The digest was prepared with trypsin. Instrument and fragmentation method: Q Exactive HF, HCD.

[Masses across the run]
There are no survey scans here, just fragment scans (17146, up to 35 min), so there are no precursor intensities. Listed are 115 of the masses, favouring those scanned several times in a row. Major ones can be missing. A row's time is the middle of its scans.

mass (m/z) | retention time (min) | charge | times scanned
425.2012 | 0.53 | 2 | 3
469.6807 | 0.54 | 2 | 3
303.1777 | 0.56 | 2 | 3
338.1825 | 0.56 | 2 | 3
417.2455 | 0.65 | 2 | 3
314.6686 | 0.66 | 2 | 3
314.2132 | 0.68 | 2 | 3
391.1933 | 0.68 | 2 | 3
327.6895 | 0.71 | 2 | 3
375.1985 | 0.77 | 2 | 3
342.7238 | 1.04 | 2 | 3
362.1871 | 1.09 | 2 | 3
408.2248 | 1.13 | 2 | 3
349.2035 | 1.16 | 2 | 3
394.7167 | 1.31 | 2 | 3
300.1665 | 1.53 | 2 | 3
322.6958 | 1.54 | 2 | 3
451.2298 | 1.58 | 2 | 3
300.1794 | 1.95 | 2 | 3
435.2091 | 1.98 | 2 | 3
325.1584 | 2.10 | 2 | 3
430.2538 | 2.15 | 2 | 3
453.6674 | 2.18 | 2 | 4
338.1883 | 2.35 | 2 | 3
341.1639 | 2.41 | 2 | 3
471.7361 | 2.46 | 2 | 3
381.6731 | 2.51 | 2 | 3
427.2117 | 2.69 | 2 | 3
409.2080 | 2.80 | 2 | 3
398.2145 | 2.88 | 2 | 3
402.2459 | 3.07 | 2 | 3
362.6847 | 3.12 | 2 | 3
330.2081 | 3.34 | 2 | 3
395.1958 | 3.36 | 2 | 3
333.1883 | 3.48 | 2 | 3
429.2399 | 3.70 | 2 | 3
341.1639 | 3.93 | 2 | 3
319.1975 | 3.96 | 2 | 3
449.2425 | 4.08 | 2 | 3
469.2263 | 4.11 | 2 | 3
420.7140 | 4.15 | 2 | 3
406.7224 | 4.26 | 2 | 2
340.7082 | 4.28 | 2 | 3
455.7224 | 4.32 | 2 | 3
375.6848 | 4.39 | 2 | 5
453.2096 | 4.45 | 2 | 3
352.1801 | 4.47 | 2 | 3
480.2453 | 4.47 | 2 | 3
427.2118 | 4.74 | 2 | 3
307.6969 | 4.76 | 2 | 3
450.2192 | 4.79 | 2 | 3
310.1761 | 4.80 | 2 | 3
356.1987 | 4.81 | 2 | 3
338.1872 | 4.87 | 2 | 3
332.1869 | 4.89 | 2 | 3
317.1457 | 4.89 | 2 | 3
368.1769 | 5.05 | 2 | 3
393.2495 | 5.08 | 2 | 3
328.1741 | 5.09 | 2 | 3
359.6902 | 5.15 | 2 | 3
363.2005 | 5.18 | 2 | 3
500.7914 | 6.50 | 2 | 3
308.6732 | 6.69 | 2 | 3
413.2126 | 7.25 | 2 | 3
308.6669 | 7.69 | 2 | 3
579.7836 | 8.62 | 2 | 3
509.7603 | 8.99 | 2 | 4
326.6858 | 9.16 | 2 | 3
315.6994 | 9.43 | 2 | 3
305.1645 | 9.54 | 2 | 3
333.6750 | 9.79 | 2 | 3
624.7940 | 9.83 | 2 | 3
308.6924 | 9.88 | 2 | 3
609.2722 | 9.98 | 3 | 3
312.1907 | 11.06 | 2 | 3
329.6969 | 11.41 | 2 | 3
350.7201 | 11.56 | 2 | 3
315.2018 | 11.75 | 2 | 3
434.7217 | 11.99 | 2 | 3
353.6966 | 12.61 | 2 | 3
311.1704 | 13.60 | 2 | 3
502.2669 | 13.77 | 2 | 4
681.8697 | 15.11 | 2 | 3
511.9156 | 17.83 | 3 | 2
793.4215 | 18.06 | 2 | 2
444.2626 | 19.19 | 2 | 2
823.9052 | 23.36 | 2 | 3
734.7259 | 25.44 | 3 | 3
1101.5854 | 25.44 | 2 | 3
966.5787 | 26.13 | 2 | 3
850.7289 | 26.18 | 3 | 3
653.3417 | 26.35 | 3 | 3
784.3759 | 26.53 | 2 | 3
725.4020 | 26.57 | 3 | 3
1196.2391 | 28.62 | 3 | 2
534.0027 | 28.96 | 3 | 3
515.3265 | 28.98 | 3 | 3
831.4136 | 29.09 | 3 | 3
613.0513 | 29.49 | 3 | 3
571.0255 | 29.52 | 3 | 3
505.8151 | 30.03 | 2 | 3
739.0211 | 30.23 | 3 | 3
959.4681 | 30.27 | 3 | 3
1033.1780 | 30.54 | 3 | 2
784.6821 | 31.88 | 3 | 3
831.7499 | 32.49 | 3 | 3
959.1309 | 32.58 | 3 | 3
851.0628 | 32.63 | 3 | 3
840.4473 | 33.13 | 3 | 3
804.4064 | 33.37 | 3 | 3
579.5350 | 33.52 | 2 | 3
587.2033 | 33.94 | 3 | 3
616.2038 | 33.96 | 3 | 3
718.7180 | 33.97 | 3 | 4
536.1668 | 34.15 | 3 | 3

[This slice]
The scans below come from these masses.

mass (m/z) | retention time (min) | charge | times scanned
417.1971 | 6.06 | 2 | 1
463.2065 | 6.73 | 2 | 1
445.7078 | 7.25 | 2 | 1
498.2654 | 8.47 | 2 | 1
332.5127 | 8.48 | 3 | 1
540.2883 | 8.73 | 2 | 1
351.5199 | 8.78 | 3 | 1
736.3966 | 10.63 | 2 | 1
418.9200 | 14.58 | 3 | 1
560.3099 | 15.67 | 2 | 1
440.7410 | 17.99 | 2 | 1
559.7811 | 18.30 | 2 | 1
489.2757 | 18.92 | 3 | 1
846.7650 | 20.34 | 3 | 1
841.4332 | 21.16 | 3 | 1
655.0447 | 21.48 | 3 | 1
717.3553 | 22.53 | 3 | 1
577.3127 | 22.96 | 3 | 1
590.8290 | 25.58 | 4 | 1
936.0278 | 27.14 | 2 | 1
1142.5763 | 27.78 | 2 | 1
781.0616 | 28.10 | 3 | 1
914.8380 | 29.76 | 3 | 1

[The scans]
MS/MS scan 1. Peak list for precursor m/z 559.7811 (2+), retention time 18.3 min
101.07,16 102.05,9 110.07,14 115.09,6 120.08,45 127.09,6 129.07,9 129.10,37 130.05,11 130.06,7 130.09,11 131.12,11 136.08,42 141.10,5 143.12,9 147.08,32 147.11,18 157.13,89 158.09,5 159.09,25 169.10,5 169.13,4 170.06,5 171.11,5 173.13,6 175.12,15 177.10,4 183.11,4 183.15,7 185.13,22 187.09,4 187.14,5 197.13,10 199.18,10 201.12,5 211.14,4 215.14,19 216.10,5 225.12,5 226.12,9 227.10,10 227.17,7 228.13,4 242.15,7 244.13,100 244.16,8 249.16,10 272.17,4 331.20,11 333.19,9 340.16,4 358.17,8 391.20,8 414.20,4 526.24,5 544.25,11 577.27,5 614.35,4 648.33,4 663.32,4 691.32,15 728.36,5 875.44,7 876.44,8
Likeliest peptide: AINDKWFPQ (confident)
Peak identities: y2 at 244.13 | a2 at 157.13 | immonium F at 120.08 | y1 at 147.08 | immonium W at 159.09 | b2 at 185.13 | immonium Q at 101.07 | y1-NH3 at 130.05 | int NDKW at 544.25 | y2-NH3 at 227.10 | y2-H2O at 226.12 | y1-H2O at 129.07 | int NDK at 358.17 | y3 at 391.20 | b7 at 875.44 | y4 at 577.27 | int IN at 228.13

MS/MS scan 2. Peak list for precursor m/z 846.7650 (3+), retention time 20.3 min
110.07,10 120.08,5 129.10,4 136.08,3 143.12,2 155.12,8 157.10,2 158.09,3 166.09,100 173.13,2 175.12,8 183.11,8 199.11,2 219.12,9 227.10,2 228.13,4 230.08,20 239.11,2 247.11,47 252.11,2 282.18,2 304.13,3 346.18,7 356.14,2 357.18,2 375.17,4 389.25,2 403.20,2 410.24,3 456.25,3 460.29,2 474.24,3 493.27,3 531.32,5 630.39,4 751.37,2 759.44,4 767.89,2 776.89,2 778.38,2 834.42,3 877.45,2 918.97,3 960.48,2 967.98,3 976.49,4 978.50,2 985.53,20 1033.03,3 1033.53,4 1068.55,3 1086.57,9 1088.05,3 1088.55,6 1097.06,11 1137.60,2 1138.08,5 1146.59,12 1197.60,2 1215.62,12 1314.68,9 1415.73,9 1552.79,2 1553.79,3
Likeliest peptide: VM[Oxidation]VGAIDVANHTVETPEEVAATLR (confident)
Peak identities: b2 at 247.11 | y9 at 985.53 | y22^2 at 1146.59 | y11 at 1215.62 | y21^2 at 1097.06 | immonium H at 110.07 | y10 at 1086.57 | y12 at 1314.68 | y13 at 1415.73 | a2 at 219.12 | y1 at 175.12 | b2-CH4SO at 183.11 | b3 at 346.18 | y21-NH3^2 at 1088.55 | y22-NH3^2 at 1138.08 | y5 at 531.32 | int M[Oxidation]VGA at 375.17 | int VGA at 228.13 | y7 at 759.44 | y19^2 13C at 1033.53 | y6 at 630.39 | int VG-CO at 129.10 | y18^2 at 976.49 | int M[Oxidation]VG at 304.13 | y17^2 at 918.97 | y20^2 at 1068.55 | y18-NH3^2 at 967.98 | y9^2 at 493.27 | b5 at 474.24 | y19^2 at 1033.03 | y14 13C at 1553.79 | y1-NH3 at 158.09 | b5-CH4SO at 410.24 | y21-H2O^2 at 1088.05 | int GAID at 357.18 | int TP at 199.11 | int NH at 252.11 | y14 at 1552.79 | y14-H2O^2 at 767.89 | b4 at 403.20 | y3 at 389.25 | y14^2 at 776.89 | b3-CH4SO at 282.18 | int VG at 157.10 | int PE at 227.10 | int HT at 239.11 | int PEE at 356.14 | y4 at 460.29 | y11-H2O at 1197.60

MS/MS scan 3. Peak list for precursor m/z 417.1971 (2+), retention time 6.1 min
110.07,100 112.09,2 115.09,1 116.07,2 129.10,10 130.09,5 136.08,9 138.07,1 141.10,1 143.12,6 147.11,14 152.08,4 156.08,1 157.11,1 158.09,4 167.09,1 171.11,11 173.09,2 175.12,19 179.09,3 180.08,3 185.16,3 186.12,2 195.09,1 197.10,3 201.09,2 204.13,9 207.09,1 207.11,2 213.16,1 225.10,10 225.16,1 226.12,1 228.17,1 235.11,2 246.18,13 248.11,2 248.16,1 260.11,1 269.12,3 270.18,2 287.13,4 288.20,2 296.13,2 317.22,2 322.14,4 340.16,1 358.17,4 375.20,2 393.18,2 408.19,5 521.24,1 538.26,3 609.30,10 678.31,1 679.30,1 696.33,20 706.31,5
Likeliest peptide: HSAYAER (confident)
Peak identities: immonium H at 110.07 | y6 at 696.33 | y1 at 175.12 | y5 at 609.30 | b2 at 225.10 | immonium Y at 136.08 | precursor-H2O^2 at 408.19 | y1-NH3 at 158.09 | y3-NH3 at 358.17 | y2-NH3 at 287.13 | int SAY at 322.14 | a2 at 197.10 | y4 at 538.26 | int AY at 235.11 | int AE at 201.09 | immonium R-NH3 at 112.09 | y3 at 375.20 | int SAYA at 393.18 | int AY-CO at 207.11 | int AE-CO at 173.09 | b3 at 296.13 | y6-NH3^2 at 340.16 | b2-H2O at 207.09 | y4-NH3 at 521.24 | y6-H2O at 678.31 | y6-NH3 at 679.30 | y1-H2O at 157.11

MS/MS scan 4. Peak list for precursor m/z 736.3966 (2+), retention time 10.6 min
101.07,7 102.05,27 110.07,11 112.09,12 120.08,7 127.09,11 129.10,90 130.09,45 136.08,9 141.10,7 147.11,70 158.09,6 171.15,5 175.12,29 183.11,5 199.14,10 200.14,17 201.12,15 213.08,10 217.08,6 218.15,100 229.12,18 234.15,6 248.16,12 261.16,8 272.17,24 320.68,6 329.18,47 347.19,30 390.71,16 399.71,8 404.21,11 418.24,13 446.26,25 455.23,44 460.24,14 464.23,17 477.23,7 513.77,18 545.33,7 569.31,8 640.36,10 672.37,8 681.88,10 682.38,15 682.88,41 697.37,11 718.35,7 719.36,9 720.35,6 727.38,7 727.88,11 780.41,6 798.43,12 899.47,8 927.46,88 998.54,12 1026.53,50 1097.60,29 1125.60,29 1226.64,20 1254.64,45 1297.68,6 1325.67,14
Likeliest peptide: [Carbamidomethyl]-RIQNAGTEVVEAK (doubtful)
Peak identities: y2 at 218.15 | y1-H2O at 129.10 | b8 at 927.46 | y1 at 147.11 | b9 at 1026.53 | y3-H2O at 329.18 | y1-NH3 at 130.09 | b11 at 1254.64 | b8-H2O^2 at 455.23 | y3 at 347.19 | b10 at 1125.60 | a10 at 1097.60 | immonium E at 102.05 | y4 at 446.26 | a11 at 1226.64 | b9^2 at 513.77 | int EV at 229.12 | b8^2 at 464.23 | y2-H2O at 200.14 | b7-H2O^2 at 390.71 | y2-NH3 at 201.12 | b12 at 1325.67 | b7 at 798.43 | a9 at 998.54 | immonium R-NH3 at 112.09 | b6 at 697.37 | precursor-NH3^2 at 727.88 | int VV at 199.14 | b7^2 at 399.71 | b4 at 569.31 | immonium Q at 101.07 | y5 at 545.33 | b7-H2O at 780.41 | a12 at 1297.68 | int VV-CO at 171.15

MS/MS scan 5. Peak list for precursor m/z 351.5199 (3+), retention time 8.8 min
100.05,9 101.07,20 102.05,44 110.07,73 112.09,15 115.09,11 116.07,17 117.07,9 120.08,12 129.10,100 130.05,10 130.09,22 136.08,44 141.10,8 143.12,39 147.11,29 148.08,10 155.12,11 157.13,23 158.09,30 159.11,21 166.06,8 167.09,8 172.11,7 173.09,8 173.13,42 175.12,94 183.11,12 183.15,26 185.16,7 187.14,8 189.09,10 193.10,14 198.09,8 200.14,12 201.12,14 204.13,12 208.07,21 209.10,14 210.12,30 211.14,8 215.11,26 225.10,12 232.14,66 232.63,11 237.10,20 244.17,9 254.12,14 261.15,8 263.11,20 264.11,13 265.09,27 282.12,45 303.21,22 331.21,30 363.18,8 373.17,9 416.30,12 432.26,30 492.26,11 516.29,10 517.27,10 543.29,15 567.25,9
Likeliest peptide: [Carbamidomethyl]-SHPIETVGR (tentative); else SH[Carbamidomethyl]PIETVGR (doubtful)
Peak identities for the first candidate: y1 at 175.12 | immonium H at 110.07 | y2 at 232.14 | b2 at 282.12 | immonium E at 102.05 | y3 at 331.21 | y4 at 432.26 | y1-NH3 at 158.09 | y2-NH3 at 215.11 | y5-H2O at 543.29 | immonium R-NH3 at 112.09 | a2 at 254.12 | b2-H2O at 264.11 | b4 at 492.26 | a1 at 117.07

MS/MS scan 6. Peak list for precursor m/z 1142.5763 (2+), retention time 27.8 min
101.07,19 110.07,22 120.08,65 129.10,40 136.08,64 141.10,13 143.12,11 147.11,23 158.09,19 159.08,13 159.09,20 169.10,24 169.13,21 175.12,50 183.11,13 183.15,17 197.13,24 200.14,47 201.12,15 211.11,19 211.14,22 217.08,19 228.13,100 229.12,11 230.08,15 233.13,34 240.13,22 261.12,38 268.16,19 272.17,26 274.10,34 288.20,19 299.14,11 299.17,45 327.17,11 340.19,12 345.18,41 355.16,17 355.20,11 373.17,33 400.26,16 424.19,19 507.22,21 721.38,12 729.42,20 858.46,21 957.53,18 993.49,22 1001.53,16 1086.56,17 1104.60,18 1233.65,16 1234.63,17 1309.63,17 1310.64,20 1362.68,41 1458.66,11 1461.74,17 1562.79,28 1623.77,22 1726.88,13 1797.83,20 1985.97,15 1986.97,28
Likeliest peptide: NLAPYYTVEEFVESLEKPR (confident)
Peak identities: b2 at 228.13 | immonium F at 120.08 | immonium Y at 136.08 | y1 at 175.12 | a2 at 200.14 | b3 at 299.17 | y11 at 1362.68 | int PY at 261.12 | int PY-CO at 233.13 | y16 13C at 1986.97 | y13 at 1562.79 | y2 at 272.17 | int AP at 169.10 | y16^2 at 993.49 | y7 at 858.46 | y6 at 729.42 | b2-NH3 at 211.11 | y1-NH3 at 158.09 | int ES at 217.08 | int PYY at 424.19 | y8 at 957.53 | y9 at 1104.60 | y12 at 1461.74 | y10 at 1233.65 | y3 at 400.26 | int TV at 201.12 | y16 at 1985.97 | int TV-H2O at 183.11 | int AP-CO at 141.10 | int VE at 229.12

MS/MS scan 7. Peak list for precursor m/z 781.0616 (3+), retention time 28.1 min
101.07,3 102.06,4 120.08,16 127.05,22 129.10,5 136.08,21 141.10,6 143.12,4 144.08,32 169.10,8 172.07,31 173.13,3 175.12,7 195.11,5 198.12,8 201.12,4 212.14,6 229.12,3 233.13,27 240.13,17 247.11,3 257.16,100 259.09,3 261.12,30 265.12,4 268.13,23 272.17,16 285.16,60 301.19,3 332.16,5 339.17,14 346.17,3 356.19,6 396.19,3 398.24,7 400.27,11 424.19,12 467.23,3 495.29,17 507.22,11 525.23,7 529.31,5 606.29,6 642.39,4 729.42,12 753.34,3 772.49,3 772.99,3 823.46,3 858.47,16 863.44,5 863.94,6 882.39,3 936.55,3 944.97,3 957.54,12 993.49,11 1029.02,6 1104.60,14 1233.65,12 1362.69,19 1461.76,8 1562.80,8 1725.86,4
Against scan 6, the neutral mass is about 57.02 Da heavier. Shared peaks include scan 6's y7, y8, y9, y10, y11, y12, y13 and y16^2. Moved by the same mass: that scan's b2 to 285.16, b3 to 356.19.
Likeliest peptide: [Carbamidomethyl]-NLAPYYTVEEFVESLEKPR (fairly confident)
Peak identities: a2 at 257.16 | b2 at 285.16 | a1 at 144.08 | b1 at 172.07 | int PY at 261.12 | int PY-CO at 233.13 | b2-NH3 at 268.13 | immonium Y at 136.08 | y11 at 1362.69 | y2 at 272.17 | y7 at 858.47 | immonium F at 120.08 | b3-NH3 at 339.17 | y9 at 1104.60 | y6 at 729.42 | int PYY at 424.19 | y10 at 1233.65 | y8 at 957.54 | y16^2 at 993.49 | y3 at 400.27 | y13 at 1562.80 | int AP at 169.10 | y12 at 1461.76 | int PYYT at 525.23 | y1 at 175.12 | b3 at 356.19 | int AP-CO at 141.10 | y14^2 13C at 863.94 | y17^2 at 1029.02 | y4 at 529.31 | int APY at 332.16 | y14^2 at 863.44 | immonium E at 102.06 | int TV at 201.12 | int YT at 265.12 | y5 at 642.39 | y14 at 1725.86 | int VE at 229.12 | int TV-CO at 173.13 | y15^2 at 944.97 | int EE at 259.09 | int YT-H2O at 247.11 | int PYYTVE at 753.34

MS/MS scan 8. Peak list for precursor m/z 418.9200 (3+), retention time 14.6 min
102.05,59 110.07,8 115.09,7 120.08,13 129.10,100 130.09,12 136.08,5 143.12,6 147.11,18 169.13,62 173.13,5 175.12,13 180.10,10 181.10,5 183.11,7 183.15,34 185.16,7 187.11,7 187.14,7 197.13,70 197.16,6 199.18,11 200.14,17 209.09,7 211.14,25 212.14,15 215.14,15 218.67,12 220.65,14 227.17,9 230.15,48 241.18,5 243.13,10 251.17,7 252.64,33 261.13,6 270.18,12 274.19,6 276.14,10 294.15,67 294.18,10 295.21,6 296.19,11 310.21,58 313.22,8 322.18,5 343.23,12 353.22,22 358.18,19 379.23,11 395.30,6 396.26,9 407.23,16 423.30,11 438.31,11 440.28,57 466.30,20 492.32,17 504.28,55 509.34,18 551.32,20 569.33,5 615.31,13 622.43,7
Likeliest peptide: AKPVLLEPIM[Oxidation]K (confident)
Peak identities: y1-H2O at 129.10 | y2 at 294.15 | immonium E at 102.05 | int PVL at 310.21 | y4-CH4SO at 440.28 | y4 at 504.28 | y2-CH4SO at 230.15 | y4^2 at 252.64 | int PIM[Oxidation] at 358.18 | b5 at 509.34 | y1 at 147.11 | b5-NH3 at 492.32 | b2 at 200.14 | y3 at 407.23 | y4-CH4SO^2 at 220.65 | y5-H2O at 615.31 | y1-NH3 at 130.09 | y3-CH4SO at 343.23 | b4-NH3 at 379.23 | int KPVL at 438.31 | int PVLL at 423.30 | y2-H2O at 276.14 | b4 at 396.26 | b6 at 622.43 | b2-NH3 at 183.11 | y5-CH4SO at 569.33

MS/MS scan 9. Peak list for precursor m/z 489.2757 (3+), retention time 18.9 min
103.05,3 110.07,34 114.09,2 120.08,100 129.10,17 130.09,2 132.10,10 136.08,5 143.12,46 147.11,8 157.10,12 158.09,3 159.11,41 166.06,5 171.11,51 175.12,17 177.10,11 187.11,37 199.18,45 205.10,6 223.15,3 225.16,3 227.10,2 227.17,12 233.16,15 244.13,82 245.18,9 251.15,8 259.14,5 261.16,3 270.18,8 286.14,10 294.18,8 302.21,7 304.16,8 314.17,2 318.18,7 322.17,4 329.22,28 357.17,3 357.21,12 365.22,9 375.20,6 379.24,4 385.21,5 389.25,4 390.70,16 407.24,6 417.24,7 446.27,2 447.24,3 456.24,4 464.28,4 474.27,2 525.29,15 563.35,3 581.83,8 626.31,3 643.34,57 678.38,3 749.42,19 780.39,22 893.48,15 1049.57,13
Likeliest peptide: VGFIGVIHPELER (confident)
Peak identities: immonium F at 120.08 | y5 at 643.34 | immonium H at 110.07 | y6 at 780.39 | a2 at 129.10 | y1 at 175.12 | y6^2 at 390.70 | y7 at 893.48 | b10^2 at 525.29 | b10 at 1049.57 | b2 at 157.10 | b3 at 304.16 | b11^2 at 581.83 | int IGV at 270.18 | b4 at 417.24 | int GFI at 318.18 | int GFIG at 375.20 | int GVIH at 407.24 | y5^2 at 322.17 | a4 at 389.25 | y5-NH3 at 626.31 | y7^2 at 447.24 | y1-NH3 at 158.09 | b5 at 474.27 | a5 at 446.27

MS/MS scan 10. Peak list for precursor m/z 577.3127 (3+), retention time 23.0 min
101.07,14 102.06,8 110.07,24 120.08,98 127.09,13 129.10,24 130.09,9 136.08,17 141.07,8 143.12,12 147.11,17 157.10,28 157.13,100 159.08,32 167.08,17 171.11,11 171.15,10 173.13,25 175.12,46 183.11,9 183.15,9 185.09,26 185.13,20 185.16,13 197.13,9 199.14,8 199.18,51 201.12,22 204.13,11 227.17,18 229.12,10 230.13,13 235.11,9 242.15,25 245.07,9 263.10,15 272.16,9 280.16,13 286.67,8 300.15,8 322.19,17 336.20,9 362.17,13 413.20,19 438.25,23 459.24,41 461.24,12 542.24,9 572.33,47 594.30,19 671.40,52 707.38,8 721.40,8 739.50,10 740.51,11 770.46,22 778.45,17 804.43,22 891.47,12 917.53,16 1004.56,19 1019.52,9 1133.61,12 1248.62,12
Likeliest peptide: AIPSLDESFVVIHFR (confident)
Peak identities: a2 at 157.13 | immonium F at 120.08 | y5 at 671.40 | y4 at 572.33 | y1 at 175.12 | y3 at 459.24 | int PS-CO at 157.10 | int PS at 185.09 | int SL-CO at 173.13 | immonium H at 110.07 | int SL at 201.12 | y6 at 770.46 | b2 at 185.13 | y8 at 1004.56 | int PS-H2O at 167.08 | y2 at 322.19 | y7 at 917.53 | y3^2 at 230.13 | y10 at 1248.62 | y9 at 1133.61 | int VV-CO at 171.15 | int LD at 229.12 | y5^2 at 336.20 | int SF at 235.11 | int PSLDE at 542.24 | int SL-H2O at 183.11 | int DE at 245.07 | immonium E at 102.06 | int VV at 199.14 | y4^2 at 286.67

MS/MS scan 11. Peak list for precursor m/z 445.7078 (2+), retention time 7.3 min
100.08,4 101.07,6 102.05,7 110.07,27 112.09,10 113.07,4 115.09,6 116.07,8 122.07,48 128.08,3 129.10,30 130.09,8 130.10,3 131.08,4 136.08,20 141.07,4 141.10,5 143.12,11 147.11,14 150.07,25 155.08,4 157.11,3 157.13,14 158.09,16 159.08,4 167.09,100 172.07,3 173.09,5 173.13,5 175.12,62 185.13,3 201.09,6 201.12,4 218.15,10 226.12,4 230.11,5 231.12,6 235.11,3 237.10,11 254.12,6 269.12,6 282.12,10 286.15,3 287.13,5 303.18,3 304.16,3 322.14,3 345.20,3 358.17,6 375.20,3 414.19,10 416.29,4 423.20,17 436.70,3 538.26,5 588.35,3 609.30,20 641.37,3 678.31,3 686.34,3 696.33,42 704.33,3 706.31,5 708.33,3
Likeliest peptide: [Carbamidomethyl]-HSAYAER (tentative); else H[Carbamidomethyl]SAYAER (tentative)
Peak identities for the first candidate: a1 at 167.09 | y1 at 175.12 | y6 at 696.33 | immonium H at 110.07 | y5 at 609.30 | immonium Y at 136.08 | y1-NH3 at 158.09 | immonium R-NH3 at 112.09 | b2 at 282.12 | immonium E at 102.05 | int AE at 201.09 | y3-NH3 at 358.17 | a2 at 254.12 | int AE-CO at 173.09 | y4 at 538.26 | y2-NH3 at 287.13 | int SA at 159.08 | int SA-H2O at 141.07 | int SA-CO at 131.08 | int SAY at 322.14 | y2 at 304.16 | y1-H2O at 157.11 | int AY at 235.11 | y6-H2O at 678.31 | y2-H2O at 286.15 | y3 at 375.20 | precursor-H2O^2 at 436.70

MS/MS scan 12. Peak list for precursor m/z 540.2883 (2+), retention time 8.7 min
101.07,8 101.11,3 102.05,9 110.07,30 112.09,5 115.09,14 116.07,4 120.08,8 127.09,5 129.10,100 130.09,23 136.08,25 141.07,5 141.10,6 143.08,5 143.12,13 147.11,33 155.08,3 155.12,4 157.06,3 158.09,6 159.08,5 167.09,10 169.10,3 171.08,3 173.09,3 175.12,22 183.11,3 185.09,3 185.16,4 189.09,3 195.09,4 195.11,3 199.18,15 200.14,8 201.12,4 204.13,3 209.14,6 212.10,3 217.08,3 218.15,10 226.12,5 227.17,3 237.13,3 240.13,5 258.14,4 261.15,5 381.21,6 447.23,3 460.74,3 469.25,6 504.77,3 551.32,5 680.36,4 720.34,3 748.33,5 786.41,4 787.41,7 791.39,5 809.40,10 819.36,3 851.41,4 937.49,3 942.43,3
Likeliest peptide: AAKEEGLYAK (confident)
Peak identities: y1-H2O at 129.10 | y1 at 147.11 | immonium Y at 136.08 | y1-NH3 at 130.09 | a2 at 115.09 | y2 at 218.15 | y7 at 809.40 | immonium E at 102.05 | y2-H2O at 200.14 | y3 at 381.21 | y8^2 at 469.25 | b2 at 143.08 | y7-H2O at 791.39 | y5 at 551.32 | y6 at 680.36 | y2-NH3 at 201.12 | immonium K at 101.11 | y8-NH3^2 at 460.74 | y8 at 937.49 | y9^2 at 504.77

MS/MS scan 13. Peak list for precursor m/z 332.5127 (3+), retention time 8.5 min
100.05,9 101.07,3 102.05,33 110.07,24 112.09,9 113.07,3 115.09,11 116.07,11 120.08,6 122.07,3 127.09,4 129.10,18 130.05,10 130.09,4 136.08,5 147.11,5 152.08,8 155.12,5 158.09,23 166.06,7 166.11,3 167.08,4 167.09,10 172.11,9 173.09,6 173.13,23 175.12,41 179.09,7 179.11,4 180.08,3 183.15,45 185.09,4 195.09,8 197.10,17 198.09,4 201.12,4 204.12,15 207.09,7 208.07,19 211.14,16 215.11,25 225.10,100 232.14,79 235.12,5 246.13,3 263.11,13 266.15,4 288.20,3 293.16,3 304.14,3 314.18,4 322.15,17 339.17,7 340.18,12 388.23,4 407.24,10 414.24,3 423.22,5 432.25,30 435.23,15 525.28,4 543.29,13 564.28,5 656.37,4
Likeliest peptide: SHPIETVGR (confident)
Peak identities: b2 at 225.10 | y2 at 232.14 | int PI-CO at 183.15 | y1 at 175.12 | immonium E at 102.05 | y4 at 432.25 | y2-NH3 at 215.11 | immonium H at 110.07 | y1-NH3 at 158.09 | int TV-CO at 173.13 | a2 at 197.10 | b3 at 322.15 | int PI at 211.14 | b4 at 435.23 | y5-H2O at 543.29 | int PIE at 340.18 | a4 at 407.24 | immonium R-NH3 at 112.09 | b2-H2O at 207.09 | b5 at 564.28 | int HP at 235.12 | y6-H2O at 656.37 | int TV at 201.12 | y3-NH3 at 314.18 | b3-H2O at 304.14 | y3^2 at 166.11 | y4-H2O at 414.24

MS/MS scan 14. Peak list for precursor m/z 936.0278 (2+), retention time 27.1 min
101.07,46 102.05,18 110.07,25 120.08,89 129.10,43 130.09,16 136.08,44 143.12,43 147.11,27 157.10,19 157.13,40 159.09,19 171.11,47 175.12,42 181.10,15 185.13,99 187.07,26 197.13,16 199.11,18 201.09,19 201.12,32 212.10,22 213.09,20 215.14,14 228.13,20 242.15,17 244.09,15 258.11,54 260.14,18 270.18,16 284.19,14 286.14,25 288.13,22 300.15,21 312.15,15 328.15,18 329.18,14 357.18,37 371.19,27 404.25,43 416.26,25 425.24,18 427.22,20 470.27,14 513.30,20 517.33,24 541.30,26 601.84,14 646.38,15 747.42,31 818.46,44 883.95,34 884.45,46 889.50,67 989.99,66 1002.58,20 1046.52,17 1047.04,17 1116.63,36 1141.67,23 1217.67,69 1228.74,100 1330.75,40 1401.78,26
Likeliest peptide: LAVGEALTNLAATEIGSLK (confident)
Peak identities: b2 at 185.13 | y12 at 1217.67 | y9 at 889.50 | int GEA at 258.11 | y8 at 818.46 | y1-H2O at 129.10 | y4 at 404.25 | a2 at 157.13 | y13 at 1330.75 | int AVGE at 357.18 | y11 at 1116.63 | y7 at 747.42 | int GEAL at 371.19 | y1 at 147.11 | b6 at 541.30 | y14 at 1401.78 | int VGE at 286.14 | y5 at 517.33 | int EIG at 300.15 | a6 at 513.30 | y10 at 1002.58 | int AVG at 228.13 | immonium E at 102.05 | y1-NH3 at 130.09 | y6 at 646.38 | b3 at 284.19 | int LTN at 329.18 | b5 at 470.27

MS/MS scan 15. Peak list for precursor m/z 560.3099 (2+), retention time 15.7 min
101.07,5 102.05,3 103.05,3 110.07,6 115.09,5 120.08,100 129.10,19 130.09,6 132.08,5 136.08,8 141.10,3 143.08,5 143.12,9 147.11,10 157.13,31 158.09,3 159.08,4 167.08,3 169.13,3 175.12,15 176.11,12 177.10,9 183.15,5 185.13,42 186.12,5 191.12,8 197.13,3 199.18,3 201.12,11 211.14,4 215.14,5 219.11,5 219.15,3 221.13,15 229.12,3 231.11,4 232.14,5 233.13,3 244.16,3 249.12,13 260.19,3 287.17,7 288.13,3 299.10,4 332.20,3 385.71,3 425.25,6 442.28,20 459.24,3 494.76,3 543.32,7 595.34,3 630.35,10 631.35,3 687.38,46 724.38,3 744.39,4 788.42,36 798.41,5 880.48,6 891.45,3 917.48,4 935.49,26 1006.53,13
Likeliest peptide: IAFTGSTPIGR (confident)
Peak identities: immonium F at 120.08 | y7 at 687.38 | b2 at 185.13 | y8 at 788.42 | a2 at 157.13 | y9 at 935.49 | y4 at 442.28 | int FT-CO at 221.13 | y1 at 175.12 | y10 at 1006.53 | int FT at 249.12 | y6 at 630.35 | int AF-CO at 191.12 | y5 at 543.32 | y4-NH3 at 425.25 | int AF at 219.11 | y2 at 232.14 | int PI-CO at 183.15 | int PI at 211.14 | int FT-H2O at 231.11 | int TG at 159.08 | y9-H2O at 917.48 | y9-H2O^2 at 459.24 | y10-H2O^2 at 494.76 | b3 at 332.20 | y8-H2O^2 at 385.71 | y1-NH3 at 158.09

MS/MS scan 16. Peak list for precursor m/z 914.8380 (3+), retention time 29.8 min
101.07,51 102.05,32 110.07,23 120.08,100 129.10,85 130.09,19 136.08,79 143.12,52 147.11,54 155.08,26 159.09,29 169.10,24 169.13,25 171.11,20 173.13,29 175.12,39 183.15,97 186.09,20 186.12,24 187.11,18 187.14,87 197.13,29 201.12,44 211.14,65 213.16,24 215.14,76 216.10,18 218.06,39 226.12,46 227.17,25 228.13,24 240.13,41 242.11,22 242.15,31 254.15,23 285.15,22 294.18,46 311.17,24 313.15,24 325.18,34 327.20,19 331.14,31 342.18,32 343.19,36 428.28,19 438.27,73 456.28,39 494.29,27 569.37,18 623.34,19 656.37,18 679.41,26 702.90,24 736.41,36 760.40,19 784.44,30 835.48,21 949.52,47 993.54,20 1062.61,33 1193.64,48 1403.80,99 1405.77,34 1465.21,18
Likeliest peptide: TIAGLLGASPGASTAAPIMLNVLETVFK (confident)
Peak identities: immonium F at 120.08 | y12 at 1403.80 | int PI-CO at 183.15 | a2 at 187.14 | y1-H2O at 129.10 | b2 at 215.14 | b5-H2O at 438.27 | int PI at 211.14 | y1 at 147.11 | int GL-CO at 143.12 | y10 at 1193.64 | y8 at 949.52 | int PGA at 226.12 | y2 at 294.18 | int TV at 201.12 | int AAP at 240.13 | b5 at 456.28 | y6 at 736.41 | b4 at 343.19 | b4-H2O at 325.18 | y9 at 1062.61 | int PIM at 342.18 | immonium E at 102.05 | int IAG at 242.15 | b9 at 784.44 | y3^2 at 197.13 | int TV-CO at 173.13 | y4 at 494.29 | b8-H2O at 679.41 | int PG at 155.08 | int LL at 227.17 | int GASP at 313.15 | int AP at 169.10 | int LN at 228.13 | int VL at 213.16 | int SPG at 242.11 | y7 at 835.48 | int GL at 171.11 | y5 at 623.34 | y1-NH3 at 130.09 | int LNV at 327.20 | a5 at 428.28 | b6 at 569.37 | int GAS at 216.10

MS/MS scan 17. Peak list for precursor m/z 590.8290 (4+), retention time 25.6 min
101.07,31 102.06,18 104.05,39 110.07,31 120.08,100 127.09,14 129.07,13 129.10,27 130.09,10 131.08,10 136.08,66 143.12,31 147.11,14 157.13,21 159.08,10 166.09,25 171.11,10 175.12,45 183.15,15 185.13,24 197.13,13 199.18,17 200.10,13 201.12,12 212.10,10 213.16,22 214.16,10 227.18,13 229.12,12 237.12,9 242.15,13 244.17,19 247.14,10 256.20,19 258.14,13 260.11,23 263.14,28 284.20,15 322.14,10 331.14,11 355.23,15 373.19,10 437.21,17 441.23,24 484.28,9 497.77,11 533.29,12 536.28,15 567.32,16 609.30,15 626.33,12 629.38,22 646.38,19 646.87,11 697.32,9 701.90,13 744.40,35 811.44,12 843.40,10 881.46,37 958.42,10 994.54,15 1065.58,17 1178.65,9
Likeliest peptide: AGAANAGLLAMQILALHDAALAQR (fairly confident)
Peak identities: y1 at 175.12 | immonium M at 104.05 | y8 at 881.46 | y7 at 744.40 | immonium H at 110.07 | a2 at 101.07 | y8^2 at 441.23 | y6 at 629.38 | y12^2 at 646.38 | y10 at 1065.58 | int ALHD at 437.21 | y9 at 994.54 | int QIL at 355.23 | int GLL at 284.20 | b8-NH3 at 609.30 | int AGL at 242.15 | b3 at 200.10 | y13-NH3^2 at 701.90 | b2 at 129.07 | y10^2 at 533.29 | b8 at 626.33 | y15^2 at 811.44 | int AMQ at 331.14 | y9^2 at 497.77 | int MQI at 373.19 | y11 at 1178.65

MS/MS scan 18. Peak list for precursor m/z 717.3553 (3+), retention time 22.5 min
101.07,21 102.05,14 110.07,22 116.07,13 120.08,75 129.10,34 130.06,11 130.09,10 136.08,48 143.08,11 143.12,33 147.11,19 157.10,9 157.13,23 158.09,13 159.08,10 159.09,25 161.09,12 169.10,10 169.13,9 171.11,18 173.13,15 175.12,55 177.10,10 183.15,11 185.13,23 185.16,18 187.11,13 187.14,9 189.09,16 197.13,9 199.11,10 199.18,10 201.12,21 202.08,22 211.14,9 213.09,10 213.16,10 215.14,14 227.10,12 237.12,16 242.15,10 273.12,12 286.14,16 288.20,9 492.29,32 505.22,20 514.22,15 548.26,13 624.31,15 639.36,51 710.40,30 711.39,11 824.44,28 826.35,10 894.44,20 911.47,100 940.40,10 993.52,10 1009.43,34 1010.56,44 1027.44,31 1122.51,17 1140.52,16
Likeliest peptide: STLGHQSDNSLVSNAFGFLR (confident)
Peak identities: y8 at 911.47 | immonium F at 120.08 | y1 at 175.12 | y5 at 639.36 | b10-H2O at 1009.43 | int LG-CO at 143.12 | y4 at 492.29 | b10 at 1027.44 | y6 at 710.40 | y7 at 824.44 | int NS at 202.08 | immonium H at 110.07 | immonium Q at 101.07 | int SL at 201.12 | y8-NH3 at 894.44 | b10-H2O^2 at 505.22 | int LV-CO at 185.16 | int LG at 171.11 | b11-H2O at 1122.51 | b11 at 1140.52 | b2 at 189.09 | b6 at 624.31 | b10^2 at 514.22 | int SL-CO at 173.13 | int TL at 215.14 | int VS at 187.11 | y1-NH3 at 158.09 | a2 at 161.09 | int SNA at 273.12 | y9-NH3 at 993.52 | b8 at 826.35 | int LV at 213.16 | int VS-H2O at 169.10 | b9 at 940.40 | int TL-H2O at 197.13 | y2 at 288.20 | int TL-CO at 187.14

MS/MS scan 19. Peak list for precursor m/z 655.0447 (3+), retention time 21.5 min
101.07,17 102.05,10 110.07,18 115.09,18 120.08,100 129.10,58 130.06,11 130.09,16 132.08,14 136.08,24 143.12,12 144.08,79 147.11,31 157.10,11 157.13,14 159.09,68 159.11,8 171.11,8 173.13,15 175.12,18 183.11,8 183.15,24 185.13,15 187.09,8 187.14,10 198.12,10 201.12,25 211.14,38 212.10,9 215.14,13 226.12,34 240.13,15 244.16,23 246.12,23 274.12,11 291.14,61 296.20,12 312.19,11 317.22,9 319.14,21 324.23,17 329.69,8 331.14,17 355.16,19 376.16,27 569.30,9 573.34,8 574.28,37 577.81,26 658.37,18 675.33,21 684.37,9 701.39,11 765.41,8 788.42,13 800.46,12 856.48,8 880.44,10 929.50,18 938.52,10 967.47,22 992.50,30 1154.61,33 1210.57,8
Likeliest peptide: LSLATPLLPQEVQQQGLK (fairly confident)
Peak identities: y1-H2O at 129.10 | y10 at 1154.61 | y1 at 147.11 | y10^2 at 577.81 | b2 at 201.12 | y8 at 929.50 | immonium Q at 101.07 | y1-NH3 at 130.09 | a2 at 173.13 | y7 at 800.46 | b3-H2O at 296.20 | y6 at 701.39 | immonium E at 102.05 | y6-NH3 at 684.37 | y10-NH3^2 at 569.30 | y3 at 317.22 | y5 at 573.34 | y3^2 at 159.11 | b2-H2O at 183.11

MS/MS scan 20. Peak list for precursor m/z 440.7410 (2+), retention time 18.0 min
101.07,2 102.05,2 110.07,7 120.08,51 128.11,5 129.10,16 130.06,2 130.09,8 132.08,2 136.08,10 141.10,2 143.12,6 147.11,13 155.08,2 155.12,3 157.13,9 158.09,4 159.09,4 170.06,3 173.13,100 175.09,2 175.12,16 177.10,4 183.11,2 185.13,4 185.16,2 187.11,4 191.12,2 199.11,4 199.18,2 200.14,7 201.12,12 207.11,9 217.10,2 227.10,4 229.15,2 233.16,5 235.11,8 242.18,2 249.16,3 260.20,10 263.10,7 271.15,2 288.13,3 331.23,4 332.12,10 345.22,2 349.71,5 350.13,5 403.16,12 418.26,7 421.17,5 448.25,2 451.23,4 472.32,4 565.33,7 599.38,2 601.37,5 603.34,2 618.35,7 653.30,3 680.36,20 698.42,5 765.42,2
Likeliest peptide: SLDFSALK (confident)
Peak identities: a2 at 173.13 | immonium F at 120.08 | y6 at 680.36 | y1-H2O at 129.10 | y1 at 147.11 | b2 at 201.12 | int DFS-H2O at 332.12 | y2 at 260.20 | int FS-CO at 207.11 | int AL-CO at 157.13 | y1-NH3 at 130.09 | int FS at 235.11 | y5 at 565.33 | y4 at 418.26 | int DF at 263.10 | int DFS at 350.13 | int DFSA at 421.17 | int AL at 185.13 | y3 at 331.23 | b2-H2O at 183.11 | y2-H2O at 242.18 | int FS-H2O at 217.10

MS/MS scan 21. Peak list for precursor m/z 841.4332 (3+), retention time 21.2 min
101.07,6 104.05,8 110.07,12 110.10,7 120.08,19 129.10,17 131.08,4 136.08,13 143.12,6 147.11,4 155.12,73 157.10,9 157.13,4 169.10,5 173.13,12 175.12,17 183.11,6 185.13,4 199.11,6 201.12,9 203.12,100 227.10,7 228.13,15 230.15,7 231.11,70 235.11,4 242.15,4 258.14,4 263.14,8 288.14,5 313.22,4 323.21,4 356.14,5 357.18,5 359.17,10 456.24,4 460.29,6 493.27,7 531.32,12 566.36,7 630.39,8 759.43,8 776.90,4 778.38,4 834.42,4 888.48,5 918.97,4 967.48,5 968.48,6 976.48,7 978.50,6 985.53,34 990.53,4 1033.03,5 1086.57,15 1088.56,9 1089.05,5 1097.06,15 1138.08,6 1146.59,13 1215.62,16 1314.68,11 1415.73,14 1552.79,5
Against scan 2, this peptide measures about 16.00 Da lighter. The peaks in common include that scan's y13, y14, y14^2, y17^2, y18^2, y19^2, y21^2 and y22^2. Moved by the same mass: that scan's b2 to 231.11.
Likeliest peptide: VMVGAIDVANHTVETPEEVAATLR (confident)
Peak identities: a2 at 203.12 | b2 at 231.11 | y9 at 985.53 | y1 at 175.12 | int VG-CO at 129.10 | y11 at 1215.62 | int VGA at 228.13 | y21^2 at 1097.06 | y10 at 1086.57 | y13 at 1415.73 | y22^2 at 1146.59 | y5 at 531.32 | immonium H at 110.07 | int TV-CO at 173.13 | y12 at 1314.68 | int MVGA at 359.17 | int TV at 201.12 | int VG at 157.10 | y6 at 630.39 | y7 at 759.43 | immonium M at 104.05 | int PE at 227.10 | y9^2 at 493.27 | y18^2 at 976.48 | int TP at 199.11 | int TV-H2O at 183.11 | y4 at 460.29 | y22-NH3^2 at 1138.08 | y19^2 at 1033.03 | int GAID at 357.18 | y8 at 888.48 | y14 at 1552.79 | int PEE at 356.14 | int MVG at 288.14 | y18-H2O^2 at 967.48 | y17^2 at 918.97 | y14^2 at 776.90 | int AI at 185.13 | int AI-CO at 157.13 | int GAI at 242.15

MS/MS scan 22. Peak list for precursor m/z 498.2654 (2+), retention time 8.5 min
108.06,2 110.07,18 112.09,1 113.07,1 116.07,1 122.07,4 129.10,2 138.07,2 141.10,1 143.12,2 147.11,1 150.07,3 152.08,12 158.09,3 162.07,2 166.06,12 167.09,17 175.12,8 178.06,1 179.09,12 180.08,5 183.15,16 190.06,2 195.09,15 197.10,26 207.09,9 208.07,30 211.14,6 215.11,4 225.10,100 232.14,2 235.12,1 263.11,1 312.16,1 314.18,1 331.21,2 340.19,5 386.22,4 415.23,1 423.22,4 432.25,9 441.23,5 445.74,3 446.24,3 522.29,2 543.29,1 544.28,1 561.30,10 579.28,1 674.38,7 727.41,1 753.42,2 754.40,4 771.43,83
The same neutral mass as scan 13, in a different charge state and at about the same time. The peaks in common include scan 13's b2, y1, y2 and y4.
Likeliest peptide: SHPIETVGR (confident)
Peak identities: b2 at 225.10 | y7 at 771.43 | a2 at 197.10 | immonium H at 110.07 | int PI-CO at 183.15 | y5 at 561.30 | b2-H2O at 207.09 | y4 at 432.25 | y1 at 175.12 | y6 at 674.38 | int PI at 211.14 | int PIE at 340.19 | int PIET at 441.23 | y7^2 at 386.22 | y7-NH3 at 754.40 | y2-NH3 at 215.11 | y1-NH3 at 158.09 | y8-H2O^2 13C at 446.24 | y8-H2O^2 at 445.74 | y2 at 232.14 | y3 at 331.21 | y7-H2O at 753.42 | immonium R-NH3 at 112.09 | int HP at 235.12 | y5-H2O at 543.29 | y4-NH3 at 415.23 | y3-NH3 at 314.18

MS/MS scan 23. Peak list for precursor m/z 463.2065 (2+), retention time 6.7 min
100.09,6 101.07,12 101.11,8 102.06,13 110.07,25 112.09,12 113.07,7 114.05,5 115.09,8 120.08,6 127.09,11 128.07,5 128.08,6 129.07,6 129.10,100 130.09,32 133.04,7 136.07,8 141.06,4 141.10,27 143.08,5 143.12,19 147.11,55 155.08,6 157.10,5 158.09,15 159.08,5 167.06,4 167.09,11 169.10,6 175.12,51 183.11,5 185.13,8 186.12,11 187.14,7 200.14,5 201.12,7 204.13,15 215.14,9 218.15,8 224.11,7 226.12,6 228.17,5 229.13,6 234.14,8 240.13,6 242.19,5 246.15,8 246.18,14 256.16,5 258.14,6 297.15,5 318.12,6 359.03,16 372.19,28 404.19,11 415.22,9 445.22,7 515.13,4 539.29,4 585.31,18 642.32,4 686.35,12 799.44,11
Likeliest peptide: no confident match

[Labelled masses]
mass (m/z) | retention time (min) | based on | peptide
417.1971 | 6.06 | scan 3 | HSAYAER
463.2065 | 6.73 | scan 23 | unassigned
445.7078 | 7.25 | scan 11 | [Carbamidomethyl]-HSAYAER (site uncertain)
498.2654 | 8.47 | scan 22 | SHPIETVGR
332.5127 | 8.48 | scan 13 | SHPIETVGR
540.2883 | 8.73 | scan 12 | AAKEEGLYAK
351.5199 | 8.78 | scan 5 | [Carbamidomethyl]-SHPIETVGR (only a guess)
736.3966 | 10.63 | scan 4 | [Carbamidomethyl]-RIQNAGTEVVEAK (only a guess)
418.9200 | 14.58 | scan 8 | AKPVLLEPIM[Oxidation]K
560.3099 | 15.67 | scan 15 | IAFTGSTPIGR
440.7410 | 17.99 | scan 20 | SLDFSALK
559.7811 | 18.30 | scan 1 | AINDKWFPQ
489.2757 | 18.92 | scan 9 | VGFIGVIHPELER
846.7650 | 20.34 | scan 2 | VM[Oxidation]VGAIDVANHTVETPEEVAATLR
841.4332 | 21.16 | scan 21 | VMVGAIDVANHTVETPEEVAATLR
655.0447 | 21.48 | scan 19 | LSLATPLLPQEVQQQGLK
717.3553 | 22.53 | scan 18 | STLGHQSDNSLVSNAFGFLR
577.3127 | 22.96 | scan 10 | AIPSLDESFVVIHFR
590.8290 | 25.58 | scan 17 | AGAANAGLLAMQILALHDAALAQR
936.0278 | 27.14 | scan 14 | LAVGEALTNLAATEIGSLK
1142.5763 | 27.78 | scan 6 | NLAPYYTVEEFVESLEKPR
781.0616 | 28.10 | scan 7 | [Carbamidomethyl]-NLAPYYTVEEFVESLEKPR
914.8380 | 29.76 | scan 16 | TIAGLLGASPGASTAAPIMLNVLETVFK